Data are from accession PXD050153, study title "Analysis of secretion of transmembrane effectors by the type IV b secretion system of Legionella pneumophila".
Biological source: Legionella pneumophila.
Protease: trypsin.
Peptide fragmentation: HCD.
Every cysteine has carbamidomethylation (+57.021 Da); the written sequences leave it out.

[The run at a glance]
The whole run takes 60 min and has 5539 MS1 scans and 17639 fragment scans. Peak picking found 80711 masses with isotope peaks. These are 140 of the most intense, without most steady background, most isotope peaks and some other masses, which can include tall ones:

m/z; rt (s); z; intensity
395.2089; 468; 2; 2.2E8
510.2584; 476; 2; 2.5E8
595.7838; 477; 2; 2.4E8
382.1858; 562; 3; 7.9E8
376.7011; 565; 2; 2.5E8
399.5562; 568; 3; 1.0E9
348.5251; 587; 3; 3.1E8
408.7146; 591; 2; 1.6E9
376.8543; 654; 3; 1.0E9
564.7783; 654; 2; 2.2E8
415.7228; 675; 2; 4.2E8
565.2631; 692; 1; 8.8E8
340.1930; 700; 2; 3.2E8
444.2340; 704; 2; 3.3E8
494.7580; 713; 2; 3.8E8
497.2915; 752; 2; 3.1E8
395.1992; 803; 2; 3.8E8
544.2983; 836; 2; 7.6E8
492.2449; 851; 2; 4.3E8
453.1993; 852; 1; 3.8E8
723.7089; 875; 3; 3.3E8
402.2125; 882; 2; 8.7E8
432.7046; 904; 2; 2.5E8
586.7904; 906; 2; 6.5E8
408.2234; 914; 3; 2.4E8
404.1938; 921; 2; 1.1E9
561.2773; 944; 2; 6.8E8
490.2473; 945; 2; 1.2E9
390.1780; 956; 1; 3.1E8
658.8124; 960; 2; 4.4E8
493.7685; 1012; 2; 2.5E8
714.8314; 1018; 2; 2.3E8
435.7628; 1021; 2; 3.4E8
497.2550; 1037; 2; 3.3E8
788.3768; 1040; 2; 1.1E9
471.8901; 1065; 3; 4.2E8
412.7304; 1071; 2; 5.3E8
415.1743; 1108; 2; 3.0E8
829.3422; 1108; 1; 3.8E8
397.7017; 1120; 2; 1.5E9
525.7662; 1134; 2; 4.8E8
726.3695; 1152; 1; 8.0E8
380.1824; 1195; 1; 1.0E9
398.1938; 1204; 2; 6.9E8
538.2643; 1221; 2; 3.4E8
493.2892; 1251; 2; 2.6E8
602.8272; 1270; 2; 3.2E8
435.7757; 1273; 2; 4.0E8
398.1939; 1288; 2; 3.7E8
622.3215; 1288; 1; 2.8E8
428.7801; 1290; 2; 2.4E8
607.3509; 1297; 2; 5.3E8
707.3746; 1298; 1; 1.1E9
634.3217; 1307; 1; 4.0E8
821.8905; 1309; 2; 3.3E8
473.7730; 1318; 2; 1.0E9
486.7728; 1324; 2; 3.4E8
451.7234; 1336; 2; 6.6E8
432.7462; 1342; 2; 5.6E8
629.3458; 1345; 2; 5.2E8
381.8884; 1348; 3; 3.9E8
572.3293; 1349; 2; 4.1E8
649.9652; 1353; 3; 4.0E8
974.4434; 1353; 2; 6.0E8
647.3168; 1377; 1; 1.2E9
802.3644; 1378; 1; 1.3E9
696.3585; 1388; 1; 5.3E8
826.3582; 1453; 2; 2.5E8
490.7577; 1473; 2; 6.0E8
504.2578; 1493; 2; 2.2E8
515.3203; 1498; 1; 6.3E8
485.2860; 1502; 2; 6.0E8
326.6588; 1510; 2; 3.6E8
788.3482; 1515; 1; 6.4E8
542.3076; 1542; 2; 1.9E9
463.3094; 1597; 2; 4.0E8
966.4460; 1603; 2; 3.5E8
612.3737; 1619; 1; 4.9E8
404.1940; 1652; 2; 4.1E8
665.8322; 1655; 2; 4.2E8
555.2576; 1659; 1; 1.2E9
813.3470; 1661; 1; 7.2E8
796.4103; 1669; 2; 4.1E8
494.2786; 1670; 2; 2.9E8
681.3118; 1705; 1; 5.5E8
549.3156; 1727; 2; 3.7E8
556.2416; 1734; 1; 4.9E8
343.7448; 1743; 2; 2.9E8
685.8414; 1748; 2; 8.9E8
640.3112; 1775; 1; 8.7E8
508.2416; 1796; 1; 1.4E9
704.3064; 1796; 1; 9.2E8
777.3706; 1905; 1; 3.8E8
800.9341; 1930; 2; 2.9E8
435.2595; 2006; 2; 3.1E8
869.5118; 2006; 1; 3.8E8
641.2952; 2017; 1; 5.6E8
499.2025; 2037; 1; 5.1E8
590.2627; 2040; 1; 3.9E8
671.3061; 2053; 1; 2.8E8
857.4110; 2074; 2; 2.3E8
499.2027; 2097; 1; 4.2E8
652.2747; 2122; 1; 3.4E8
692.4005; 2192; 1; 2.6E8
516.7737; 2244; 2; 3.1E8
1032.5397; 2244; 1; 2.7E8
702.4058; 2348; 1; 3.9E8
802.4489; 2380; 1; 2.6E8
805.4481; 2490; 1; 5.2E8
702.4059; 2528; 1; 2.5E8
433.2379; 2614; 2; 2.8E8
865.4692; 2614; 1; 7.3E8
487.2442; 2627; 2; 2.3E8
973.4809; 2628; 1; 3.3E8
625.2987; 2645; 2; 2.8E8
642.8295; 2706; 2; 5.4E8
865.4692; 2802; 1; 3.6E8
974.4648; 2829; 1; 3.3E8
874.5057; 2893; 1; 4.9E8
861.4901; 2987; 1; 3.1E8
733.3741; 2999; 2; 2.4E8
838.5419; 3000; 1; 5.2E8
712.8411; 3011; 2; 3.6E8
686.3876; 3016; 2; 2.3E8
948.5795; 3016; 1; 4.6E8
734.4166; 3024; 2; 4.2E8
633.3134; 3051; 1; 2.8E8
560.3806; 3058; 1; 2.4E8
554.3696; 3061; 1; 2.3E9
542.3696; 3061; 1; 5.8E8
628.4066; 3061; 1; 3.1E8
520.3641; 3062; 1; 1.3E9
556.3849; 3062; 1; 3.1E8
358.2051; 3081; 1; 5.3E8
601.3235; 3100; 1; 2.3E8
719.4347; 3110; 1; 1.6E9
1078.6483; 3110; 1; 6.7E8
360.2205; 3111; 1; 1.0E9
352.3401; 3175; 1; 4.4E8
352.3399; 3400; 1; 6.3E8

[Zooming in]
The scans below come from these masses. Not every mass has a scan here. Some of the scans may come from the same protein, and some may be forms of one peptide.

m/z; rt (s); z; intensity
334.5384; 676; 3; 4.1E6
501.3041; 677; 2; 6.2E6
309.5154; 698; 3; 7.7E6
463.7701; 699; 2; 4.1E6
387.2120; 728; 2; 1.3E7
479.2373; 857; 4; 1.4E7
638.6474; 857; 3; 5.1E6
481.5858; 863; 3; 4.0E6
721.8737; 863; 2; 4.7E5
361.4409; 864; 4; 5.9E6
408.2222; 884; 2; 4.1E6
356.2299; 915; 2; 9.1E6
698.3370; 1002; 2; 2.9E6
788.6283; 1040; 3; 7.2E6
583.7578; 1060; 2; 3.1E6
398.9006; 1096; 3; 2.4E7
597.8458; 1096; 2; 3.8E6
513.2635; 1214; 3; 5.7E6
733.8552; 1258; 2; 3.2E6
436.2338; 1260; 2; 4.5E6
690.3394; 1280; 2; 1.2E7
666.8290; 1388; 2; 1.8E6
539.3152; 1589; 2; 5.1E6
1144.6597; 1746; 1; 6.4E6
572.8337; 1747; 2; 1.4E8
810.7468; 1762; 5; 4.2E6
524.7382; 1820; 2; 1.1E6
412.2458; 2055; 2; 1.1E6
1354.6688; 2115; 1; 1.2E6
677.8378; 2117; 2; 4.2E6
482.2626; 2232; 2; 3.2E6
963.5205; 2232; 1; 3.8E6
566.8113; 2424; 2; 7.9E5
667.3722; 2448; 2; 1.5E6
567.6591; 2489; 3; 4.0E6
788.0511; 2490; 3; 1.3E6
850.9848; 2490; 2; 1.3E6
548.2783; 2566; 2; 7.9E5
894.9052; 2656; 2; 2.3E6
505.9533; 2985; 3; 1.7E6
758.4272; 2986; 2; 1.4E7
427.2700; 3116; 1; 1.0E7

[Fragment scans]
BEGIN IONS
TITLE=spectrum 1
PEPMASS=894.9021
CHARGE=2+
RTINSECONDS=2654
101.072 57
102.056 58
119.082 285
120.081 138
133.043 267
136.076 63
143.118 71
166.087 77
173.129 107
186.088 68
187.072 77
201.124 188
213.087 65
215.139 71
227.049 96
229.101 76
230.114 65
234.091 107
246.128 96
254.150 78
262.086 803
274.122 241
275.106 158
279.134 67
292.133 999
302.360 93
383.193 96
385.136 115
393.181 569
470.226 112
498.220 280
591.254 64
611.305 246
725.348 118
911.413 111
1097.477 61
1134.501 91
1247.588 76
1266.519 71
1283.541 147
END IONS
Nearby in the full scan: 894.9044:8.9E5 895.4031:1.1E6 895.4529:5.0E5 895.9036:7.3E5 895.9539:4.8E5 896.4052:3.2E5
Possible sequences:
1) DPDGLLNGEGEEGITCL	99%
Fragment assignments: 102.056 immonium E | 133.043 immonium C(cam) | 187.072 internal GE | 213.087 b2 | 215.139 internal IT | 234.091 internal TC-CO | 262.086 internal TC | 274.122 y2-H2O | 292.133 y2 | 383.193 internal PDGL | 385.136 b4 | 393.181 y3 | 470.226 a5 | 498.220 b5 | 611.305 b6 | 725.348 b7 | 911.413 b9 | 1097.477 b11 | 1266.519 b13-NH3 | 1283.541 b13

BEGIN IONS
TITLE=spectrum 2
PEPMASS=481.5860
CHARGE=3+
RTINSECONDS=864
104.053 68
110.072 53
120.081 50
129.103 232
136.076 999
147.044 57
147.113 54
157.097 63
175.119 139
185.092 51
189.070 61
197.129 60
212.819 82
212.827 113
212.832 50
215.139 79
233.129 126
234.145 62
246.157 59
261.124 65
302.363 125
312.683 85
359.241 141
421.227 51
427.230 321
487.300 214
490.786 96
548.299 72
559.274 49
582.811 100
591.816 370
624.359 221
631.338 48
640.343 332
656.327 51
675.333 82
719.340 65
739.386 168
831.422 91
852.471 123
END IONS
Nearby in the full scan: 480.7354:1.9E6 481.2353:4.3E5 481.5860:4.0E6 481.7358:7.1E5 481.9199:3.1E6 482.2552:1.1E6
Possible sequences:
1) YPSDKLDHQLAR	99%
Fragment assignments: 110.072 immonium H | 136.076 immonium Y | 157.097 internal PS-CO | 175.119 y1 | 185.092 internal PS | 233.129 a2 | 246.157 y2 | 261.124 b2 | 312.683 y5^2+ | 359.241 y3 | 427.230 y11^3+ | 487.300 y4 | 490.786 y8^2+ | 548.299 y9^2+ | 582.811 y10-H2O^2+ | 591.816 y10^2+ | 624.359 y5 | 631.338 y11-H2O^2+ | 640.343 y11^2+ | 656.327 internal PSDKLD | 739.386 y6 | 852.471 y7

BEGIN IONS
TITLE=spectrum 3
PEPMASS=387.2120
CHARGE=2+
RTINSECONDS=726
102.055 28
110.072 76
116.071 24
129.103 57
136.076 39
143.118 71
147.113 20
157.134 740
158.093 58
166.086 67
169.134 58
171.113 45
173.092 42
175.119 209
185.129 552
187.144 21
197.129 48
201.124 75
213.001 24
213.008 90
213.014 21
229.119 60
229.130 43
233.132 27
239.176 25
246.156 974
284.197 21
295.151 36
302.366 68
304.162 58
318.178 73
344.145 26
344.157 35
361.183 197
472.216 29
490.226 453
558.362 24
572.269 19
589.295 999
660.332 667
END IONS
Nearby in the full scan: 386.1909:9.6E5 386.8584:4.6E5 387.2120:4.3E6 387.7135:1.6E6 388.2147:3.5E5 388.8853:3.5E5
Possible sequences:
1) IAVEDAR	50%
2) LAVEDAR	50%
I/L variants: identical fragment masses.
Fragment assignments, assuming the first: 102.055 immonium E | 143.118 internal AV-CO | 157.134 a2 | 158.093 y1-NH3 | 171.113 internal AV | 175.119 y1 | 185.129 b2 | 201.124 internal VE-CO | 229.119 internal VE | 229.130 y2-NH3 | 246.156 y2 | 284.197 b3 | 295.151 y5^2+ | 344.145 internal VED | 344.157 y3-NH3 | 361.183 y3 | 472.216 y4-H2O | 490.226 y4 | 572.269 y5-NH3 | 589.295 y5 | 660.332 y6

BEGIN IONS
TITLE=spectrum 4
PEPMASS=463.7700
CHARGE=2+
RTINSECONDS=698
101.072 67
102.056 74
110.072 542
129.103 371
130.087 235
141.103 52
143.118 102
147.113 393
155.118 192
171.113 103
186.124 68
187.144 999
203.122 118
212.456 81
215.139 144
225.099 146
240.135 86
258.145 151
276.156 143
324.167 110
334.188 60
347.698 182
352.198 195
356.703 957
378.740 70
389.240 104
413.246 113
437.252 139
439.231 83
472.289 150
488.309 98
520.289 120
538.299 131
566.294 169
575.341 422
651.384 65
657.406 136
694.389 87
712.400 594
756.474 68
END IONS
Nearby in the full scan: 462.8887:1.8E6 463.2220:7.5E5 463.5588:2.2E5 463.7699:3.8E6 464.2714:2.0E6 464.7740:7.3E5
Possible sequences:
1) TLHSVIEK	99%
Fragment assignments: 102.056 immonium E | 110.072 immonium H | 129.103 y1-H2O | 130.087 y1-NH3 | 147.113 y1 | 187.144 a2 | 215.139 b2 | 225.099 internal HS | 258.145 y2-H2O | 276.156 y2 | 324.167 internal HSV | 334.188 b3-H2O | 347.698 y6-H2O^2+ | 352.198 b3 | 356.703 y6^2+ | 389.240 y3 | 413.246 y7^2+ | 437.252 internal LHSV | 439.231 b4 | 488.309 y4 | 520.289 b5-H2O | 538.299 b5 | 575.341 y5 | 651.384 b6 | 694.389 y6-H2O | 712.400 y6

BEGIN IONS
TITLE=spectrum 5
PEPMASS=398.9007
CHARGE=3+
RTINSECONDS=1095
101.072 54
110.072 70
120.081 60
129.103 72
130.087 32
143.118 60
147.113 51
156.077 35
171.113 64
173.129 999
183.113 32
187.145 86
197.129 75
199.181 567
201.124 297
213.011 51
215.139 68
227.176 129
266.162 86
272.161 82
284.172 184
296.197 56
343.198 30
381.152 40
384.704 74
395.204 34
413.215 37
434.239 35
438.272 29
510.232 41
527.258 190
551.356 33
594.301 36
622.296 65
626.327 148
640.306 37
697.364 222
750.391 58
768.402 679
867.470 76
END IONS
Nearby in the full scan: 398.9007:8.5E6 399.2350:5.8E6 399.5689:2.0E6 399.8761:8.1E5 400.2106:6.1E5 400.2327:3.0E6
Possible sequences:
1) LLTVAAVNEHK	99%
Fragment assignments: 110.072 immonium H | 129.103 y1-H2O | 130.087 y1-NH3 | 143.118 internal VA-CO | 147.113 y1 | 171.113 internal VA | 173.129 internal TV-CO | 183.113 internal TV-H2O | 187.145 internal LT-CO | 197.129 internal LT-H2O | 199.181 a2 | 201.124 internal TV | 215.139 internal LT | 227.176 b2 | 266.162 y2-H2O | 272.161 internal TVA | 284.172 y2 | 343.198 internal TVAA | 381.152 internal NEH | 384.704 y7^2+ | 395.204 y3-H2O | 413.215 y3 | 434.239 y8^2+ | 510.232 y4-NH3 | 527.258 y4 | 551.356 b6-H2O | 626.327 y5 | 697.364 y6 | 750.391 y7-H2O | 768.402 y7 | 867.470 y8

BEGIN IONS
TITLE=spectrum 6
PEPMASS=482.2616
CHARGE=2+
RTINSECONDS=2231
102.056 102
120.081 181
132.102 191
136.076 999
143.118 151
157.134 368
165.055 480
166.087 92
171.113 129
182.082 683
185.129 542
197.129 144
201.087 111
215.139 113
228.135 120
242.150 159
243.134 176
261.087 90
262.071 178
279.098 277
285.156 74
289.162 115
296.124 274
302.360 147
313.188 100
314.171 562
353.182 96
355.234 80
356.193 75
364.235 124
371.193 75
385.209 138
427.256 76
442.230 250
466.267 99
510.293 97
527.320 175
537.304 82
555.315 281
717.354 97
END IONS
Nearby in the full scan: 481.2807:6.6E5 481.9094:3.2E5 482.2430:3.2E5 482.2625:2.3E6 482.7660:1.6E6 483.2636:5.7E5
Possible sequences:
1) LAEIAGLNY	99%
Fragment assignments: 102.056 immonium E | 136.076 immonium Y | 143.118 internal GL-CO | 157.134 a2 | 171.113 internal GL | 182.082 y1 | 185.129 b2 | 201.087 internal AE | 215.139 internal EI-CO | 228.135 internal LN | 242.150 internal IAG | 243.134 internal EI | 279.098 y2-NH3 | 285.156 internal GLN | 296.124 y2 | 314.171 b3 | 355.234 internal IAGL | 356.193 internal AGLN | 371.193 internal EIAG | 385.209 internal AEIA | 427.256 b4 | 527.320 a6 | 537.304 b6-H2O | 555.315 b6

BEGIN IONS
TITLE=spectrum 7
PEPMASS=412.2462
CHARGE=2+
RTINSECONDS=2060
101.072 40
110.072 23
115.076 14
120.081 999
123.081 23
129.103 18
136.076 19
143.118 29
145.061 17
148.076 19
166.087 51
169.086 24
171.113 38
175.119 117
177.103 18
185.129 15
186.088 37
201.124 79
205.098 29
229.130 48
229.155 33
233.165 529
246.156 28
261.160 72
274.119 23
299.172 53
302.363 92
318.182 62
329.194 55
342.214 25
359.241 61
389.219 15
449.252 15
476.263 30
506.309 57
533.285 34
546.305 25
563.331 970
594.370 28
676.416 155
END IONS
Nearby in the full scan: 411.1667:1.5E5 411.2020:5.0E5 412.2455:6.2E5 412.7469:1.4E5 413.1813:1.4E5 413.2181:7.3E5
Possible sequences:
1) FLGFIAR	99%
Fragment assignments: 120.081 immonium F | 143.118 internal LG-CO | 171.113 internal LG | 175.119 y1 | 177.103 internal GF-CO | 185.129 internal IA | 205.098 internal GF | 229.130 y2-NH3 | 233.165 a2 | 246.156 y2 | 261.160 b2 | 318.182 b3 | 342.214 y3-NH3 | 359.241 y3 | 389.219 internal GFIA | 506.309 y4 | 546.305 y5-NH3 | 563.331 y5 | 676.416 y6

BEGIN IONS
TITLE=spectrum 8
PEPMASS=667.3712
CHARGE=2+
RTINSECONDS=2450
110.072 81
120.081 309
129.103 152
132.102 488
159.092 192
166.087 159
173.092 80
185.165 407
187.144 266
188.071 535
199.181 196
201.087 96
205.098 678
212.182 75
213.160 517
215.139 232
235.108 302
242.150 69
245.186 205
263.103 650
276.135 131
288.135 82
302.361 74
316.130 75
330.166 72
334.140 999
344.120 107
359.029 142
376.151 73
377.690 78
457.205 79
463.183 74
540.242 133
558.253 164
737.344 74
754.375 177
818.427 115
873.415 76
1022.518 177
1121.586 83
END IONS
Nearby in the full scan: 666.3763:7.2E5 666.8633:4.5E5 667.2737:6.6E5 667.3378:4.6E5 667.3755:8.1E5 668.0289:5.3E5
Possible sequences: no reliable match

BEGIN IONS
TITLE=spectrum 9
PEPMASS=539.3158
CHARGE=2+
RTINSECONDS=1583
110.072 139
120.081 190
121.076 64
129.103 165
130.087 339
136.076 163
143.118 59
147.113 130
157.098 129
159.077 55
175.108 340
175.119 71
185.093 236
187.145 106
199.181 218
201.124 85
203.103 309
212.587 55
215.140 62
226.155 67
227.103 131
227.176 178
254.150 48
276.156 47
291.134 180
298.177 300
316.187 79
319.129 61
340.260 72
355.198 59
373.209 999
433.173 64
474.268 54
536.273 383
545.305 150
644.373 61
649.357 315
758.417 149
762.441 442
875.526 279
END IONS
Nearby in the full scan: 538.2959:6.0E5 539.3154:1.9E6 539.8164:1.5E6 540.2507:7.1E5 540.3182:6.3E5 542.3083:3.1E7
Possible sequences:
1) TTIIIYPEK	99%
Fragment assignments: 129.103 y1-H2O | 130.087 y1-NH3 | 136.076 immonium Y | 147.113 y1 | 175.108 a2 | 185.093 b2-H2O | 187.145 internal TI-CO | 199.181 internal II-CO | 203.103 b2 | 215.140 internal TI | 227.103 internal PE | 227.176 internal II | 276.156 y2 | 298.177 b3-H2O | 316.187 b3 | 340.260 internal III | 355.198 y3-H2O | 373.209 y3 | 536.273 y4 | 649.357 y5 | 762.441 y6 | 875.526 y7

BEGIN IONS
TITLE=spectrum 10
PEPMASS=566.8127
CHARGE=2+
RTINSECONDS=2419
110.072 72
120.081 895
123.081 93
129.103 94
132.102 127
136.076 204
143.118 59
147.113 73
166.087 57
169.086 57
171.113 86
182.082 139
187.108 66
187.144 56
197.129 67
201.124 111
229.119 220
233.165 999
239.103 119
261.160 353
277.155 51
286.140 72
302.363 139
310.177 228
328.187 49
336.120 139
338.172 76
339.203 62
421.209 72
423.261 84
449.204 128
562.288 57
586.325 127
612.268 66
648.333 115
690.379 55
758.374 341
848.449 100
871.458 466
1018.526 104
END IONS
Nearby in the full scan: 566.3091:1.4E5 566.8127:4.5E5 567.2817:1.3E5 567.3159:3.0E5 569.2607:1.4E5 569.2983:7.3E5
Possible sequences:
1) LFIGDYLYK at M+1	99%
Fragment assignments: 120.081 immonium F | 129.103 y1-H2O | 136.076 immonium Y | 143.118 internal IG-CO | 147.113 y1 | 171.113 internal IG | 233.165 a2 | 261.160 b2 | 277.155 internal YL | 286.140 internal IGD | 310.177 y2 | 336.120 internal GDY | 423.261 y3 | 449.204 internal IGDY | 586.325 y4 | 758.374 y6 | 871.458 y7 | 1018.526 y8

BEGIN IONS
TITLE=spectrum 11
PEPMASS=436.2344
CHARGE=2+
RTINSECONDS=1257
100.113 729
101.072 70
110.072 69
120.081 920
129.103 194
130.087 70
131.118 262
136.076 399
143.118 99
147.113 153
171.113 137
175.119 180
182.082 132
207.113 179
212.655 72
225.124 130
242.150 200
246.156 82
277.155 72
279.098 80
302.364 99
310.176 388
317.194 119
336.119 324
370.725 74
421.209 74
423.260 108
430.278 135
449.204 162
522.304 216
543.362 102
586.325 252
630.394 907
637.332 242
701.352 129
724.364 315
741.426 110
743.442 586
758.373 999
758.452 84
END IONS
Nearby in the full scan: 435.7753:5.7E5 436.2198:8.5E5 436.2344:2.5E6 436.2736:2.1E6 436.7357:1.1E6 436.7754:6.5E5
Possible sequences:
1) IGDYLYK	99%
Fragment assignments: 129.103 y1-H2O | 130.087 y1-NH3 | 136.076 immonium Y | 143.118 a2 | 147.113 y1 | 171.113 b2 | 310.176 y2 | 336.119 internal GDY | 421.209 a4 | 423.260 y3 | 449.204 b4 | 586.325 y4 | 701.352 y5 | 758.373 y6

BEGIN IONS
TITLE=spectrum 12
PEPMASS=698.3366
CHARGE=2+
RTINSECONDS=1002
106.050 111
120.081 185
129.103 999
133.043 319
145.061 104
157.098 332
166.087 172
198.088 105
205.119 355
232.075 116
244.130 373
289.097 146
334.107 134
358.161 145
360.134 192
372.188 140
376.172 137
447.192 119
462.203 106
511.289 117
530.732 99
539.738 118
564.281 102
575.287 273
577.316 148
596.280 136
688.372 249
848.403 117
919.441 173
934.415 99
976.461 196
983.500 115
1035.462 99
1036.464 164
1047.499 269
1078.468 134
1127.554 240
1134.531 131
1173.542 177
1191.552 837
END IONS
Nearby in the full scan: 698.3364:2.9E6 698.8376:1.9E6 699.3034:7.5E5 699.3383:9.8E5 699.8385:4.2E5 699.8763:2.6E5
Possible sequences:
1) IKDAM[Oxidation]ICAGASGVS	98%
Fragment assignments: 106.050 y1 | 129.103 internal GV-CO | 133.043 immonium C(cam) | 145.061 internal SG | 157.098 internal GV | 205.119 y2 | 232.075 internal CA | 244.130 y3-H2O | 289.097 internal CAG | 334.107 internal DAM[Oxidation] | 360.134 internal CAGA | 447.192 internal DAM[Oxidation]I | 462.203 internal KDAM[Oxidation] | 511.289 b5-CH4SO | 575.287 b5 | 596.280 b12^2+ | 688.372 b6 | 848.403 b7 | 919.441 b8 | 976.461 b9 | 983.500 b10-CH4SO | 1047.499 b10 | 1127.554 b12-CH4SO | 1134.531 b11 | 1173.542 b12-H2O | 1191.552 b12

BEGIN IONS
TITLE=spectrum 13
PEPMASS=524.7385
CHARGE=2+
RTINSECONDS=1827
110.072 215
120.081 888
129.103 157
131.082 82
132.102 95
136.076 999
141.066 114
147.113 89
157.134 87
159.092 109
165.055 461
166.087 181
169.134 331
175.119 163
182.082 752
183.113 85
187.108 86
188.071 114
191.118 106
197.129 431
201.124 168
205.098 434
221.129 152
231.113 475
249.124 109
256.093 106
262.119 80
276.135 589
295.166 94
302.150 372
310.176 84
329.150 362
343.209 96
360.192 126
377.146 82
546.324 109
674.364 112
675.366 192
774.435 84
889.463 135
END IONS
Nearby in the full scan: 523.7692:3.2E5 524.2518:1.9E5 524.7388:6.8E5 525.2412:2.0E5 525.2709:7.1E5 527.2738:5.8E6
Possible sequences:
1) LADGM[Oxidation]SYLY	50%
Fragment assignments: 136.076 immonium Y | 157.134 a2 | 182.082 y1 | 295.166 y2

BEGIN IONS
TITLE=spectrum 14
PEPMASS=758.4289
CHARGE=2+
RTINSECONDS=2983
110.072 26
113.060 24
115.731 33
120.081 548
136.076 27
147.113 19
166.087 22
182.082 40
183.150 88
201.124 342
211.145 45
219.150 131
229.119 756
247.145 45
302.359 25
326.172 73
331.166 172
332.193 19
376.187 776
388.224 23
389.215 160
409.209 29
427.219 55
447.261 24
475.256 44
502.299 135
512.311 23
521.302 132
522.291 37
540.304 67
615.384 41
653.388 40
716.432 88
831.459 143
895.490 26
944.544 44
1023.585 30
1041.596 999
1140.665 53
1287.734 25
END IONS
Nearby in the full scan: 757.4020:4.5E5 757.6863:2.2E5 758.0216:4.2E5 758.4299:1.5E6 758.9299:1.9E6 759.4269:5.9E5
Possible sequences:
1) DIFVPIDTIIGGQK	99%
Fragment assignments: 120.081 immonium F | 147.113 y1 | 183.150 internal PI-CO | 201.124 a2 | 211.145 internal PI | 219.150 internal FV-CO | 229.119 b2 | 247.145 internal FV | 326.172 internal PID | 332.193 y3 | 376.187 b3 | 389.215 y4 | 427.219 internal PIDT | 447.261 a4 | 475.256 b4 | 502.299 y5 | 521.302 y10^2+ | 540.304 internal PIDTI | 615.384 y6 | 653.388 internal PIDTII | 716.432 y7 | 831.459 y8 | 944.544 y9 | 1023.585 y10-H2O | 1041.596 y10 | 1140.665 y11 | 1287.734 y12

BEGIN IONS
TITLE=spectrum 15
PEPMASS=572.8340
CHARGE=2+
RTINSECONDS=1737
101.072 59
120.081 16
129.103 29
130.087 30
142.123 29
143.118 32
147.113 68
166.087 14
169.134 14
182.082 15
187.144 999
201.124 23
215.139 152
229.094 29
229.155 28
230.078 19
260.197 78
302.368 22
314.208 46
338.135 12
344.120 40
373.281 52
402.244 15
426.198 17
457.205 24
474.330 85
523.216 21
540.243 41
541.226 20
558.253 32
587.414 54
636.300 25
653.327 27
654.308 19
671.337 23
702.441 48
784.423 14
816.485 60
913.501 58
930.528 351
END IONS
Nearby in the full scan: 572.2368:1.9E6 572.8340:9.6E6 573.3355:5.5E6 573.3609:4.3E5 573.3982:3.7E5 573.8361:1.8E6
Possible sequences:
1) TINNDITLLK	99%
Fragment assignments: 129.103 y1-H2O | 130.087 y1-NH3 | 147.113 y1 | 187.144 a2 | 215.139 b2 | 229.094 internal NN | 230.078 internal ND | 260.197 y2 | 344.120 internal NND | 373.281 y3 | 426.198 b4-NH3 | 457.205 internal INND | 474.330 y4 | 540.243 b5-H2O | 541.226 b5-NH3 | 558.253 b5 | 587.414 y5 | 653.327 b6-H2O | 654.308 b6-NH3 | 671.337 b6 | 702.441 y6 | 816.485 y7 | 913.501 y8-NH3 | 930.528 y8

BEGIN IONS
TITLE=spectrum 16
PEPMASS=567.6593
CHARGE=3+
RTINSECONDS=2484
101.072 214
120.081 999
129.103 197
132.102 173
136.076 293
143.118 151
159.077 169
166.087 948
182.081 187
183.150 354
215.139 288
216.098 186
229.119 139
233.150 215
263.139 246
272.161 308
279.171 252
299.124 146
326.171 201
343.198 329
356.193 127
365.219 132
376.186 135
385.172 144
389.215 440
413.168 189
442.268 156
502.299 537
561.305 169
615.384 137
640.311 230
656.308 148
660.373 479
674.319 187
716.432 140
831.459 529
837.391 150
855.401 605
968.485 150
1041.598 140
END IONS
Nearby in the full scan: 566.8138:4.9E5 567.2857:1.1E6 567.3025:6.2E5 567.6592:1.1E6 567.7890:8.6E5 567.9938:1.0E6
Against scan 14, this peptide measures about 185.11 Da heavier. The peaks in common include that scan's y4, y5, y6, y7, y8 and y10. Moved by the same mass: scan 14's b3 to 561.305 (b5 here), b4 to 660.373 (b6 here).
Possible sequences:
1) GKDIFVPIDTIIGGQK	90%
Fragment assignments: 101.072 immonium Q | 120.081 immonium F | 129.103 y1-H2O | 326.171 internal PID | 356.193 internal IGGQ | 376.186 internal DIF | 389.215 y4 | 502.299 y5 | 561.305 b5 | 615.384 y6 | 660.373 b6 | 716.432 y7 | 831.459 y8 | 1041.598 y10

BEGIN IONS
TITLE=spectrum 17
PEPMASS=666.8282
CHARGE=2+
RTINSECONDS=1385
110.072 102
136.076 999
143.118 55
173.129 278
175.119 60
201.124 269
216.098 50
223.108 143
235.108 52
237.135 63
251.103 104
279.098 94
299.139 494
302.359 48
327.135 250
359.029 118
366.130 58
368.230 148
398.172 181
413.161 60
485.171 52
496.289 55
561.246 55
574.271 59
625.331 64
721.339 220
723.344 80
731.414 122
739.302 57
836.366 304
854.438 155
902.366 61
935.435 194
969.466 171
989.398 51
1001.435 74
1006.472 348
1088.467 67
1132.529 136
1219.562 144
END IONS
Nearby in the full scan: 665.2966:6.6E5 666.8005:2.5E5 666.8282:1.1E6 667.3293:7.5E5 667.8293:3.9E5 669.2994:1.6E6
Possible sequences:
1) ISYDTQEQHVL	99%
Fragment assignments: 110.072 immonium H | 136.076 immonium Y | 173.129 a2 | 201.124 b2 | 223.108 internal SY-CO | 237.135 internal HV | 251.103 internal SY | 279.098 internal YD | 366.130 internal SYD | 368.230 y3 | 496.289 y4 | 625.331 y5 | 854.438 y7 | 969.466 y8 | 1132.529 y9 | 1219.562 y10

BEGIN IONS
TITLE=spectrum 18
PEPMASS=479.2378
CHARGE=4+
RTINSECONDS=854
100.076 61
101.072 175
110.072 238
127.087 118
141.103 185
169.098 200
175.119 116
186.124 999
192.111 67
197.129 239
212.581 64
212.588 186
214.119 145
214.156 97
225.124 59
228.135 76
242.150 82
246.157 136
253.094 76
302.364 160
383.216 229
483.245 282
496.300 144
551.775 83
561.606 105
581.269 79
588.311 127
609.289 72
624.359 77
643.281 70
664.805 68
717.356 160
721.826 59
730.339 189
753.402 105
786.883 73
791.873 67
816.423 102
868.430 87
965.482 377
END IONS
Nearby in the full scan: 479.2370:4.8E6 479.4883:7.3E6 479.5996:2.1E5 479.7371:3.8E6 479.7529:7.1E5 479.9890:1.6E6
Possible sequences:
1) NVQLNQDHPDEQLHAR	99%
Fragment assignments: 101.072 immonium Q | 110.072 immonium H | 175.119 y1 | 186.124 a2 | 192.111 y3^2+ | 214.119 b2 | 214.156 internal QL-CO | 228.135 internal VQ | 242.150 internal QL | 246.157 y2 | 253.094 internal DH | 383.216 y3 | 483.245 y8^2+ | 496.300 y4 | 551.775 y9^2+ | 581.269 b10^2+ | 609.289 y10^2+ | 624.359 y5 | 664.805 y11-NH3^2+ | 721.826 y12-NH3^2+ | 730.339 y12^2+ | 753.402 y6 | 786.883 y13^2+ | 868.430 y7 | 965.482 y8

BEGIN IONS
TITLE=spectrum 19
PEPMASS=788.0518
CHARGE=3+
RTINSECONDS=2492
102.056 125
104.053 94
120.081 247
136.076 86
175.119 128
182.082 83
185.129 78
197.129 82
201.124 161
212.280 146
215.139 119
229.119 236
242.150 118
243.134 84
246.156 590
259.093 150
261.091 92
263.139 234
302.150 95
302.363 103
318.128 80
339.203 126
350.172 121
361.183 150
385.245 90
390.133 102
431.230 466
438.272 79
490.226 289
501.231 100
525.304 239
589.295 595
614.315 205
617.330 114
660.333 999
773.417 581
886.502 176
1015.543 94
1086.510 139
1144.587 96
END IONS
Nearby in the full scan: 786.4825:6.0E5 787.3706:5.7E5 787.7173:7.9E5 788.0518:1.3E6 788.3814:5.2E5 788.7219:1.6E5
Possible sequences:
1) VESGQLSQQEMEELLAVEDAR at M+1	85%
2) VESGQLSQQEM[Oxidation]NELIAVEDAR	5%
More than one sequence is compatible with the scan.
Fragment assignments, assuming the first: 102.056 immonium E | 104.053 immonium M | 175.119 y1 | 185.129 internal LA | 201.124 a2 | 215.139 internal EL-CO | 229.119 b2 | 242.150 internal QL | 243.134 internal EL | 246.156 y2 | 259.093 internal EE | 261.091 internal EM | 361.183 y3 | 390.133 internal EME | 490.226 y4 | 501.231 b5 | 589.295 y5 | 614.315 b6 | 660.333 y6 | 773.417 y7 | 886.502 y8 | 1015.543 y9 | 1086.510 b10 | 1144.587 y10

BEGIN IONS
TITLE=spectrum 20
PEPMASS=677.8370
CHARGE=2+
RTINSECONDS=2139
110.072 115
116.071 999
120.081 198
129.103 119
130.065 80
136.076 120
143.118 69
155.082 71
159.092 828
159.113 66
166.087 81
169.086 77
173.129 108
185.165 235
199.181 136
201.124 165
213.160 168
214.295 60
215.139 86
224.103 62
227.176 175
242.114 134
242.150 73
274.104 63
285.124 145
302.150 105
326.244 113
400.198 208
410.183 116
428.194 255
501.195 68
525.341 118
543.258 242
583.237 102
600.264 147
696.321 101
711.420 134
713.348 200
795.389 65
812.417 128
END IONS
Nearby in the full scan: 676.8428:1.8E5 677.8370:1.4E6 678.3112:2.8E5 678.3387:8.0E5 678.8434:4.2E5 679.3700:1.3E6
Possible sequences:
1) IVNGEEAVPGSWP	90%
Fragment assignments: 116.071 y1 | 155.082 internal PG | 159.092 immonium W | 185.165 a2 | 213.160 b2 | 224.103 internal PGS-H2O | 242.114 internal PGS | 302.150 y2 | 428.194 y4-H2O | 543.258 y5 | 696.321 b7-NH3 | 713.348 b7 | 795.389 b8-NH3 | 812.417 b8

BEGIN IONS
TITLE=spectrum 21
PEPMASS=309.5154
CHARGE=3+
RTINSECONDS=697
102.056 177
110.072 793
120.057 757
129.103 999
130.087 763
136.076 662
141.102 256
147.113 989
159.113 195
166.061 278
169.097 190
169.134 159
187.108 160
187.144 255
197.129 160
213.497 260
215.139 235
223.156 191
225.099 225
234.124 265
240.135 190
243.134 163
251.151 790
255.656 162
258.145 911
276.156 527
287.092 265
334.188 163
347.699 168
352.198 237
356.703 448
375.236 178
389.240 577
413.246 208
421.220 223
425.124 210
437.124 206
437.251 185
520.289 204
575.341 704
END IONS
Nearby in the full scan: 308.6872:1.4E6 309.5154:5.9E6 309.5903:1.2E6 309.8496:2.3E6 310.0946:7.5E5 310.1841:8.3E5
The same neutral mass as scan 4, at another charge and at about the same time. Shared peaks include that scan's b2, b3, y1, y2, y3, y5, y6^2+ and y7^2+.
Possible sequences:
1) TLHSVIEK	99%
Fragment assignments: 102.056 immonium E | 110.072 immonium H | 129.103 y1-H2O | 130.087 y1-NH3 | 147.113 y1 | 159.113 internal SV-CO | 169.097 internal SV-H2O | 187.108 internal SV | 187.144 a2 | 197.129 b2-H2O | 215.139 b2 | 223.156 internal LH-CO | 225.099 internal HS | 243.134 internal IE | 251.151 internal LH | 258.145 y2-H2O | 276.156 y2 | 334.188 b3-H2O | 347.699 y6-H2O^2+ | 352.198 b3 | 356.703 y6^2+ | 389.240 y3 | 413.246 y7^2+ | 421.220 b4-H2O | 437.251 internal LHSV | 520.289 b5-H2O | 575.341 y5

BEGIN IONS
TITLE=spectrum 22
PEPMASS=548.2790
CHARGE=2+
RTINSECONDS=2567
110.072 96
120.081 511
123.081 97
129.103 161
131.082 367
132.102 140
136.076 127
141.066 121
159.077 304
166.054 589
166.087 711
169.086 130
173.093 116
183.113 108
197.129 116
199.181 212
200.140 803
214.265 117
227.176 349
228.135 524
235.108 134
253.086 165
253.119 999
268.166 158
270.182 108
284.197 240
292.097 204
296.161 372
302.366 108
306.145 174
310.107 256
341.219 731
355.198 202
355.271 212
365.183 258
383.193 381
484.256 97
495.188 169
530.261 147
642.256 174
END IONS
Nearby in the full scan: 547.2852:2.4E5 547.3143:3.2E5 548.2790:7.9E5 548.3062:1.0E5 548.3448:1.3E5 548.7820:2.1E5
Possible sequences:
1) NLLIFGQGSM[Oxidation]	99%
Fragment assignments: 120.081 immonium F | 166.054 y1 | 200.140 a2 | 228.135 b2 | 253.086 y2 | 292.097 y3-H2O | 310.107 y3 | 341.219 b3 | 495.188 y5 | 642.256 y6

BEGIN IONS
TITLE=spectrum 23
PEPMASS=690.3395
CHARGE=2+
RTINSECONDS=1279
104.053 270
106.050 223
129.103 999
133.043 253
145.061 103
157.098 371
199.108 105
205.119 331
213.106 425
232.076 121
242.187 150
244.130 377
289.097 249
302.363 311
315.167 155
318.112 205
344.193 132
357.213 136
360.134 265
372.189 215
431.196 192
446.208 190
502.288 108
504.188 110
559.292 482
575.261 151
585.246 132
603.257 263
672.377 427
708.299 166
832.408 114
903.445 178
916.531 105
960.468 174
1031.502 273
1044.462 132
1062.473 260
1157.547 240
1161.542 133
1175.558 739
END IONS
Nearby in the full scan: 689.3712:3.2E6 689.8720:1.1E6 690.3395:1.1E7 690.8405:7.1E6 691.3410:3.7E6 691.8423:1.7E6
Against scan 12, the neutral mass is about 15.99 Da lighter. Shared peaks include that scan's y1 and y2. Shifted by that mass: scan 12's b5 to 559.292, b6 to 672.377, b7 to 832.408, b8 to 903.445, b9 to 960.468.
Possible sequences:
1) IKDAMICAGASGVS	99%
Fragment assignments: 104.053 immonium M | 106.050 y1 | 129.103 internal GV-CO | 133.043 immonium C(cam) | 145.061 internal SG | 157.098 internal GV | 205.119 y2 | 232.076 internal CA | 242.187 b2 | 244.130 y3-H2O | 289.097 internal CAG | 315.167 internal KDA | 318.112 internal DAM | 357.213 b3 | 360.134 internal CAGA | 431.196 internal DAMI | 446.208 internal KDAM | 559.292 b5 | 672.377 b6 | 708.299 y8 | 832.408 b7 | 903.445 b8 | 960.468 b9 | 1031.502 b10 | 1157.547 b12-H2O | 1175.558 b12

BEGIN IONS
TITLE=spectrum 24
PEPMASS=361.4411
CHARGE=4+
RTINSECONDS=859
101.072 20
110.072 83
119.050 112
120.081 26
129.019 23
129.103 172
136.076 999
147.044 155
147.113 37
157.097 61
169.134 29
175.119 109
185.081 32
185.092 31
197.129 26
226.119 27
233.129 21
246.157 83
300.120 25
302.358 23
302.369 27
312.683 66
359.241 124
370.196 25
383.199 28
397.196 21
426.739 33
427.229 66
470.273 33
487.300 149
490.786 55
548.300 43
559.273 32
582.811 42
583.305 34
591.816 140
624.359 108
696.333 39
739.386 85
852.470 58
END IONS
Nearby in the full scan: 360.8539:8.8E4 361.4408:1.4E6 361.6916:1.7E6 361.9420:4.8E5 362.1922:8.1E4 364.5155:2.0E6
The same neutral mass as scan 2, in a different charge state and at about the same time. The peaks in common include scan 2's y5, y5^2+, y6, y7, y8^2+, y9^2+, y10^2+ and y11^3+.
Possible sequences:
1) YPSDKLDHQLAR	99%
Fragment assignments: 101.072 immonium Q | 110.072 immonium H | 136.076 immonium Y | 157.097 internal PS-CO | 175.119 y1 | 185.092 internal PS | 233.129 a2 | 246.157 y2 | 300.120 internal PSD | 312.683 y5^2+ | 359.241 y3 | 370.196 y6^2+ | 426.739 y7^2+ | 427.229 y11^3+ | 470.273 y4-NH3 | 487.300 y4 | 490.786 y8^2+ | 548.300 y9^2+ | 582.811 y10-H2O^2+ | 583.305 y10-NH3^2+ | 591.816 y10^2+ | 624.359 y5 | 739.386 y6 | 852.470 y7

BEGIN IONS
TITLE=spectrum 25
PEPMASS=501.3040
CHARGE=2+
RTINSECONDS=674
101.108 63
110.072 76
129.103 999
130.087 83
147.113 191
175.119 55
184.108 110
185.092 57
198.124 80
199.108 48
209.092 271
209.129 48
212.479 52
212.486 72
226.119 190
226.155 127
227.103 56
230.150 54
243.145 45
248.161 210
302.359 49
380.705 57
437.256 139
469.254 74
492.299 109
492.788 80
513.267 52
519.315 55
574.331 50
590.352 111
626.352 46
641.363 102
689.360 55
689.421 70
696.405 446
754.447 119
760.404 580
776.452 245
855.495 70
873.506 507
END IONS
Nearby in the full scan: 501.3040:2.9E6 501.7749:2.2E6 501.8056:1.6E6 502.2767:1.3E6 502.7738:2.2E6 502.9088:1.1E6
Possible sequences:
1) KPSVASAITK	99%
Fragment assignments: 101.108 a1 | 129.103 y1-H2O | 130.087 y1-NH3 | 147.113 y1 | 185.092 internal PS | 209.129 b2-NH3 | 226.155 b2 | 230.150 y2-H2O | 248.161 y2 | 437.256 y9^2+ | 492.299 prec-H2O^2+ | 492.788 prec-NH3^2+ | 513.267 internal PSVASA | 519.315 y5 | 590.352 y6 | 641.363 b7 | 689.421 y7 | 754.447 b8 | 776.452 y8 | 855.495 b9 | 873.506 y9

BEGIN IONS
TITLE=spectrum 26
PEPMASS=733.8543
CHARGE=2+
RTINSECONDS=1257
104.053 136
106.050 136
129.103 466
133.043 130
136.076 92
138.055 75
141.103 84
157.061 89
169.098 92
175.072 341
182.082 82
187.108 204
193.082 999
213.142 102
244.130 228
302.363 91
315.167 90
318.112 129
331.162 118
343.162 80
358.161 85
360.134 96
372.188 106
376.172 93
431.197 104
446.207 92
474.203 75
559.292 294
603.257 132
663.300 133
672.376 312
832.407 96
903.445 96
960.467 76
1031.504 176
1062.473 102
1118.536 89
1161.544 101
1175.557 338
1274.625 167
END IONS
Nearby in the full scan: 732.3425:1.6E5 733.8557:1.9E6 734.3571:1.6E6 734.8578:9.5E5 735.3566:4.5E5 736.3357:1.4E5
Compared with scan 23, this peptide measures about 87.03 Da heavier. Recurring here: that scan's b5, b6, b7, b8, b9, b10, b12 and y1.
Possible sequences:
1) IKDAMICAGASGVSS	99%
Fragment assignments: 104.053 immonium M | 106.050 y1 | 133.043 immonium C(cam) | 169.098 internal VS-H2O | 175.072 y2-H2O | 187.108 internal VS | 193.082 y2 | 244.130 internal KD | 315.167 internal KDA | 318.112 internal DAM | 331.162 y4-H2O | 360.134 internal CAGA | 431.197 internal DAMI | 446.207 internal KDAM | 559.292 b5 | 672.376 b6 | 832.407 b7 | 903.445 b8 | 960.467 b9 | 1031.504 b10 | 1118.536 b11 | 1175.557 b12 | 1274.625 b13

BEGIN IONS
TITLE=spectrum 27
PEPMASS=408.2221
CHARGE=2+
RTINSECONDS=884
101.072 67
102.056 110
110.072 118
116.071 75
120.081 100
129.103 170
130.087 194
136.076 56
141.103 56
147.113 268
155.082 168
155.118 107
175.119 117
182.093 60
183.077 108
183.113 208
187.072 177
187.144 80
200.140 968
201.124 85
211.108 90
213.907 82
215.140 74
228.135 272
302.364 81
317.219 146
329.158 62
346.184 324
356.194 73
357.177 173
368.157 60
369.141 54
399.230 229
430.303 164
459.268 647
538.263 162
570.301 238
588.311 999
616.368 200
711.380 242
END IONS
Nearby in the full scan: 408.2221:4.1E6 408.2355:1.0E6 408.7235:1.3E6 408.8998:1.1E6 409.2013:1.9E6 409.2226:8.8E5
Possible sequences:
1) NLEIGNR	95%
Fragment assignments: 102.056 immonium E | 175.119 y1 | 200.140 a2 | 211.108 b2-NH3 | 228.135 b2 | 329.158 y3-NH3 | 346.184 y3 | 357.177 b3 | 459.268 y4 | 570.301 y5-H2O | 588.311 y5

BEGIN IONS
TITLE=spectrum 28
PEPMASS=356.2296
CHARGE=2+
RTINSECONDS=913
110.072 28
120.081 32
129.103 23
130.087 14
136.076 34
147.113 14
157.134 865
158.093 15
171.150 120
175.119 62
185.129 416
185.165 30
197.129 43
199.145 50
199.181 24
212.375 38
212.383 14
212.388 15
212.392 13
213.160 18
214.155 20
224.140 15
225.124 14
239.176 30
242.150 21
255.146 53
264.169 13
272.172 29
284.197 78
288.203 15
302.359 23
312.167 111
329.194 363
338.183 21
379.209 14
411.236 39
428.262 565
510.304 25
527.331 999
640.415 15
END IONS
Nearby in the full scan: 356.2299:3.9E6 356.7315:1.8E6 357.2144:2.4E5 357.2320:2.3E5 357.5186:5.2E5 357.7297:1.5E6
Possible sequences:
1) AIVVGPR	99%
Fragment assignments: 157.134 a2 | 158.093 y1-NH3 | 171.150 internal VV-CO | 175.119 y1 | 185.129 b2 | 185.165 internal IV-CO | 199.145 internal VV | 213.160 internal IV | 255.146 y2-NH3 | 264.169 y5^2+ | 272.172 y2 | 284.197 b3 | 312.167 y3-NH3 | 329.194 y3 | 411.236 y4-NH3 | 428.262 y4 | 510.304 y5-NH3 | 527.331 y5 | 640.415 y6

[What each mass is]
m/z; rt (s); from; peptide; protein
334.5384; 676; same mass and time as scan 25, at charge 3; KPSVASAITK; Acyl-coenzyme A dehydrogenase (A0AAN5T0Y3)
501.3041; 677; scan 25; KPSVASAITK; Acyl-coenzyme A dehydrogenase (A0AAN5T0Y3)
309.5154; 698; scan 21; TLHSVIEK; Acyl-coenzyme A dehydrogenase (A0AAN5T0Y3)
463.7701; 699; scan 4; TLHSVIEK; Acyl-coenzyme A dehydrogenase (A0AAN5T0Y3)
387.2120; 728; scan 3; IAVEDAR (I or L uncertain); Acyl-coenzyme A dehydrogenase (A0AAN5T0Y3)
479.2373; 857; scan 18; NVQLNQDHPDEQLHAR; Acyl-coenzyme A dehydrogenase (A0AAN5T0Y3)
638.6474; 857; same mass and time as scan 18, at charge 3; NVQLNQDHPDEQLHAR; Acyl-coenzyme A dehydrogenase (A0AAN5T0Y3)
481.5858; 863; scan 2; YPSDKLDHQLAR; Acyl-coenzyme A dehydrogenase (A0AAN5T0Y3)
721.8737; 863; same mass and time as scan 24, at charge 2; YPSDKLDHQLAR; Acyl-coenzyme A dehydrogenase (A0AAN5T0Y3)
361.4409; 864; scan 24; YPSDKLDHQLAR; Acyl-coenzyme A dehydrogenase (A0AAN5T0Y3)
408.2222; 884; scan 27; NLEIGNR; Acyl-coenzyme A dehydrogenase (A0AAN5T0Y3)
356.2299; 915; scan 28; AIVVGPR; Acyl-coenzyme A dehydrogenase (A0AAN5T0Y3)
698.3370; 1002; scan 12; IKDAM[Oxidation]ICAGASGVS; Chymotrypsinogen A (P00766) of Bos taurus, a contaminant
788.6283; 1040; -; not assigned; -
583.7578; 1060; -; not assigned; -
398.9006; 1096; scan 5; LLTVAAVNEHK; Acyl-coenzyme A dehydrogenase (A0AAN5T0Y3)
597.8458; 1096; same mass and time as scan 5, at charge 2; LLTVAAVNEHK; Acyl-coenzyme A dehydrogenase (A0AAN5T0Y3)
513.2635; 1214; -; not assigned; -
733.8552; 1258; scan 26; IKDAMICAGASGVSS; Chymotrypsinogen A (P00766) of Bos taurus, a contaminant
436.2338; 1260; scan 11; IGDYLYK; Acyl-coenzyme A dehydrogenase (A0AAN5T0Y3)
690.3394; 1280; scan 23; IKDAMICAGASGVS; Chymotrypsinogen A (P00766) of Bos taurus, a contaminant
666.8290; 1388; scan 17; ISYDTQEQHVL; Organic solvent tolerance-like N-terminal domain-containing protein (Q5ZX95)
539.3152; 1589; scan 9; TTIIIYPEK; Organic solvent tolerance-like N-terminal domain-containing protein (Q5ZX95)
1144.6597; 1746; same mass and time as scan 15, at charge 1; TINNDITLLK; Chymotrypsinogen A (P00766) of Bos taurus, a contaminant
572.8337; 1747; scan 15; TINNDITLLK; Chymotrypsinogen A (P00766) of Bos taurus, a contaminant
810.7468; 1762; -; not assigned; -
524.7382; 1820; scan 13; LADGM[Oxidation]SYLY (uncertain); Acyl-coenzyme A dehydrogenase (A0AAN5T0Y3), if the peptide is right
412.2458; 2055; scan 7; FLGFIAR; Acyl-coenzyme A dehydrogenase (A0AAN5T0Y3)
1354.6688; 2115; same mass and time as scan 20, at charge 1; IVNGEEAVPGSWP; Chymotrypsinogen A (P00766) of Bos taurus, a contaminant
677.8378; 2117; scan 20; IVNGEEAVPGSWP; Chymotrypsinogen A (P00766) of Bos taurus, a contaminant
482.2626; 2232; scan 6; LAEIAGLNY; Acyl-coenzyme A dehydrogenase (A0AAN5T0Y3)
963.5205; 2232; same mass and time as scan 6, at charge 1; LAEIAGLNY; Acyl-coenzyme A dehydrogenase (A0AAN5T0Y3)
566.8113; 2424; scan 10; LFIGDYLYK at M+1; Acyl-coenzyme A dehydrogenase (A0AAN5T0Y3)
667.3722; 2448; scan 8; not assigned; -
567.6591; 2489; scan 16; GKDIFVPIDTIIGGQK; Acyl-coenzyme A dehydrogenase (A0AAN5T0Y3)
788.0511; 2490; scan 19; VESGQLSQQEMEELLAVEDAR at M+1; Acyl-coenzyme A dehydrogenase (A0AAN5T0Y3)
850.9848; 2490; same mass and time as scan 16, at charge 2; GKDIFVPIDTIIGGQK; Acyl-coenzyme A dehydrogenase (A0AAN5T0Y3)
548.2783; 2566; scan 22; NLLIFGQGSM[Oxidation]; Acyl-coenzyme A dehydrogenase (A0AAN5T0Y3)
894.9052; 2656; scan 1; DPDGLLNGEGEEGITCL; Acyl-coenzyme A dehydrogenase (A0AAN5T0Y3)
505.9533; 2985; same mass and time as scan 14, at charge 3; DIFVPIDTIIGGQK; Acyl-coenzyme A dehydrogenase (A0AAN5T0Y3)
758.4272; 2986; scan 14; DIFVPIDTIIGGQK; Acyl-coenzyme A dehydrogenase (A0AAN5T0Y3)
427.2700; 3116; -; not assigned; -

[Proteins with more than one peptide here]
- Scans 1, 2, 3, 4, 5, 6, 7, 10, 11, 14, 16, 18, 19, 21, 22, 24, 25, 27 and 28: 17 peptides of Acyl-coenzyme A dehydrogenase (JBJ86_06495, A0AAN5T0Y3). These scans cover residues 69-77, 298-314, 322-328, 343-358, 418-426, 433-453, 475-481, 506-515, 627-642, 667-673, 685-696, 761-781 and 799-806 of its 812 residues. Scan 13 may belong here too.
- Scans 9 and 17: 2 peptides of Organic solvent tolerance-like N-terminal domain-containing protein (lpg0837, Q5ZX95). These scans cover residues 140-150 and 159-167 of its 169 residues.
- Scans 12, 15, 20, 23 and 26: 4 peptides of Chymotrypsinogen A (P00766, Bos taurus), a common contaminant. These scans cover residues 16-28, 98-107 and 176-190 of its 245 residues.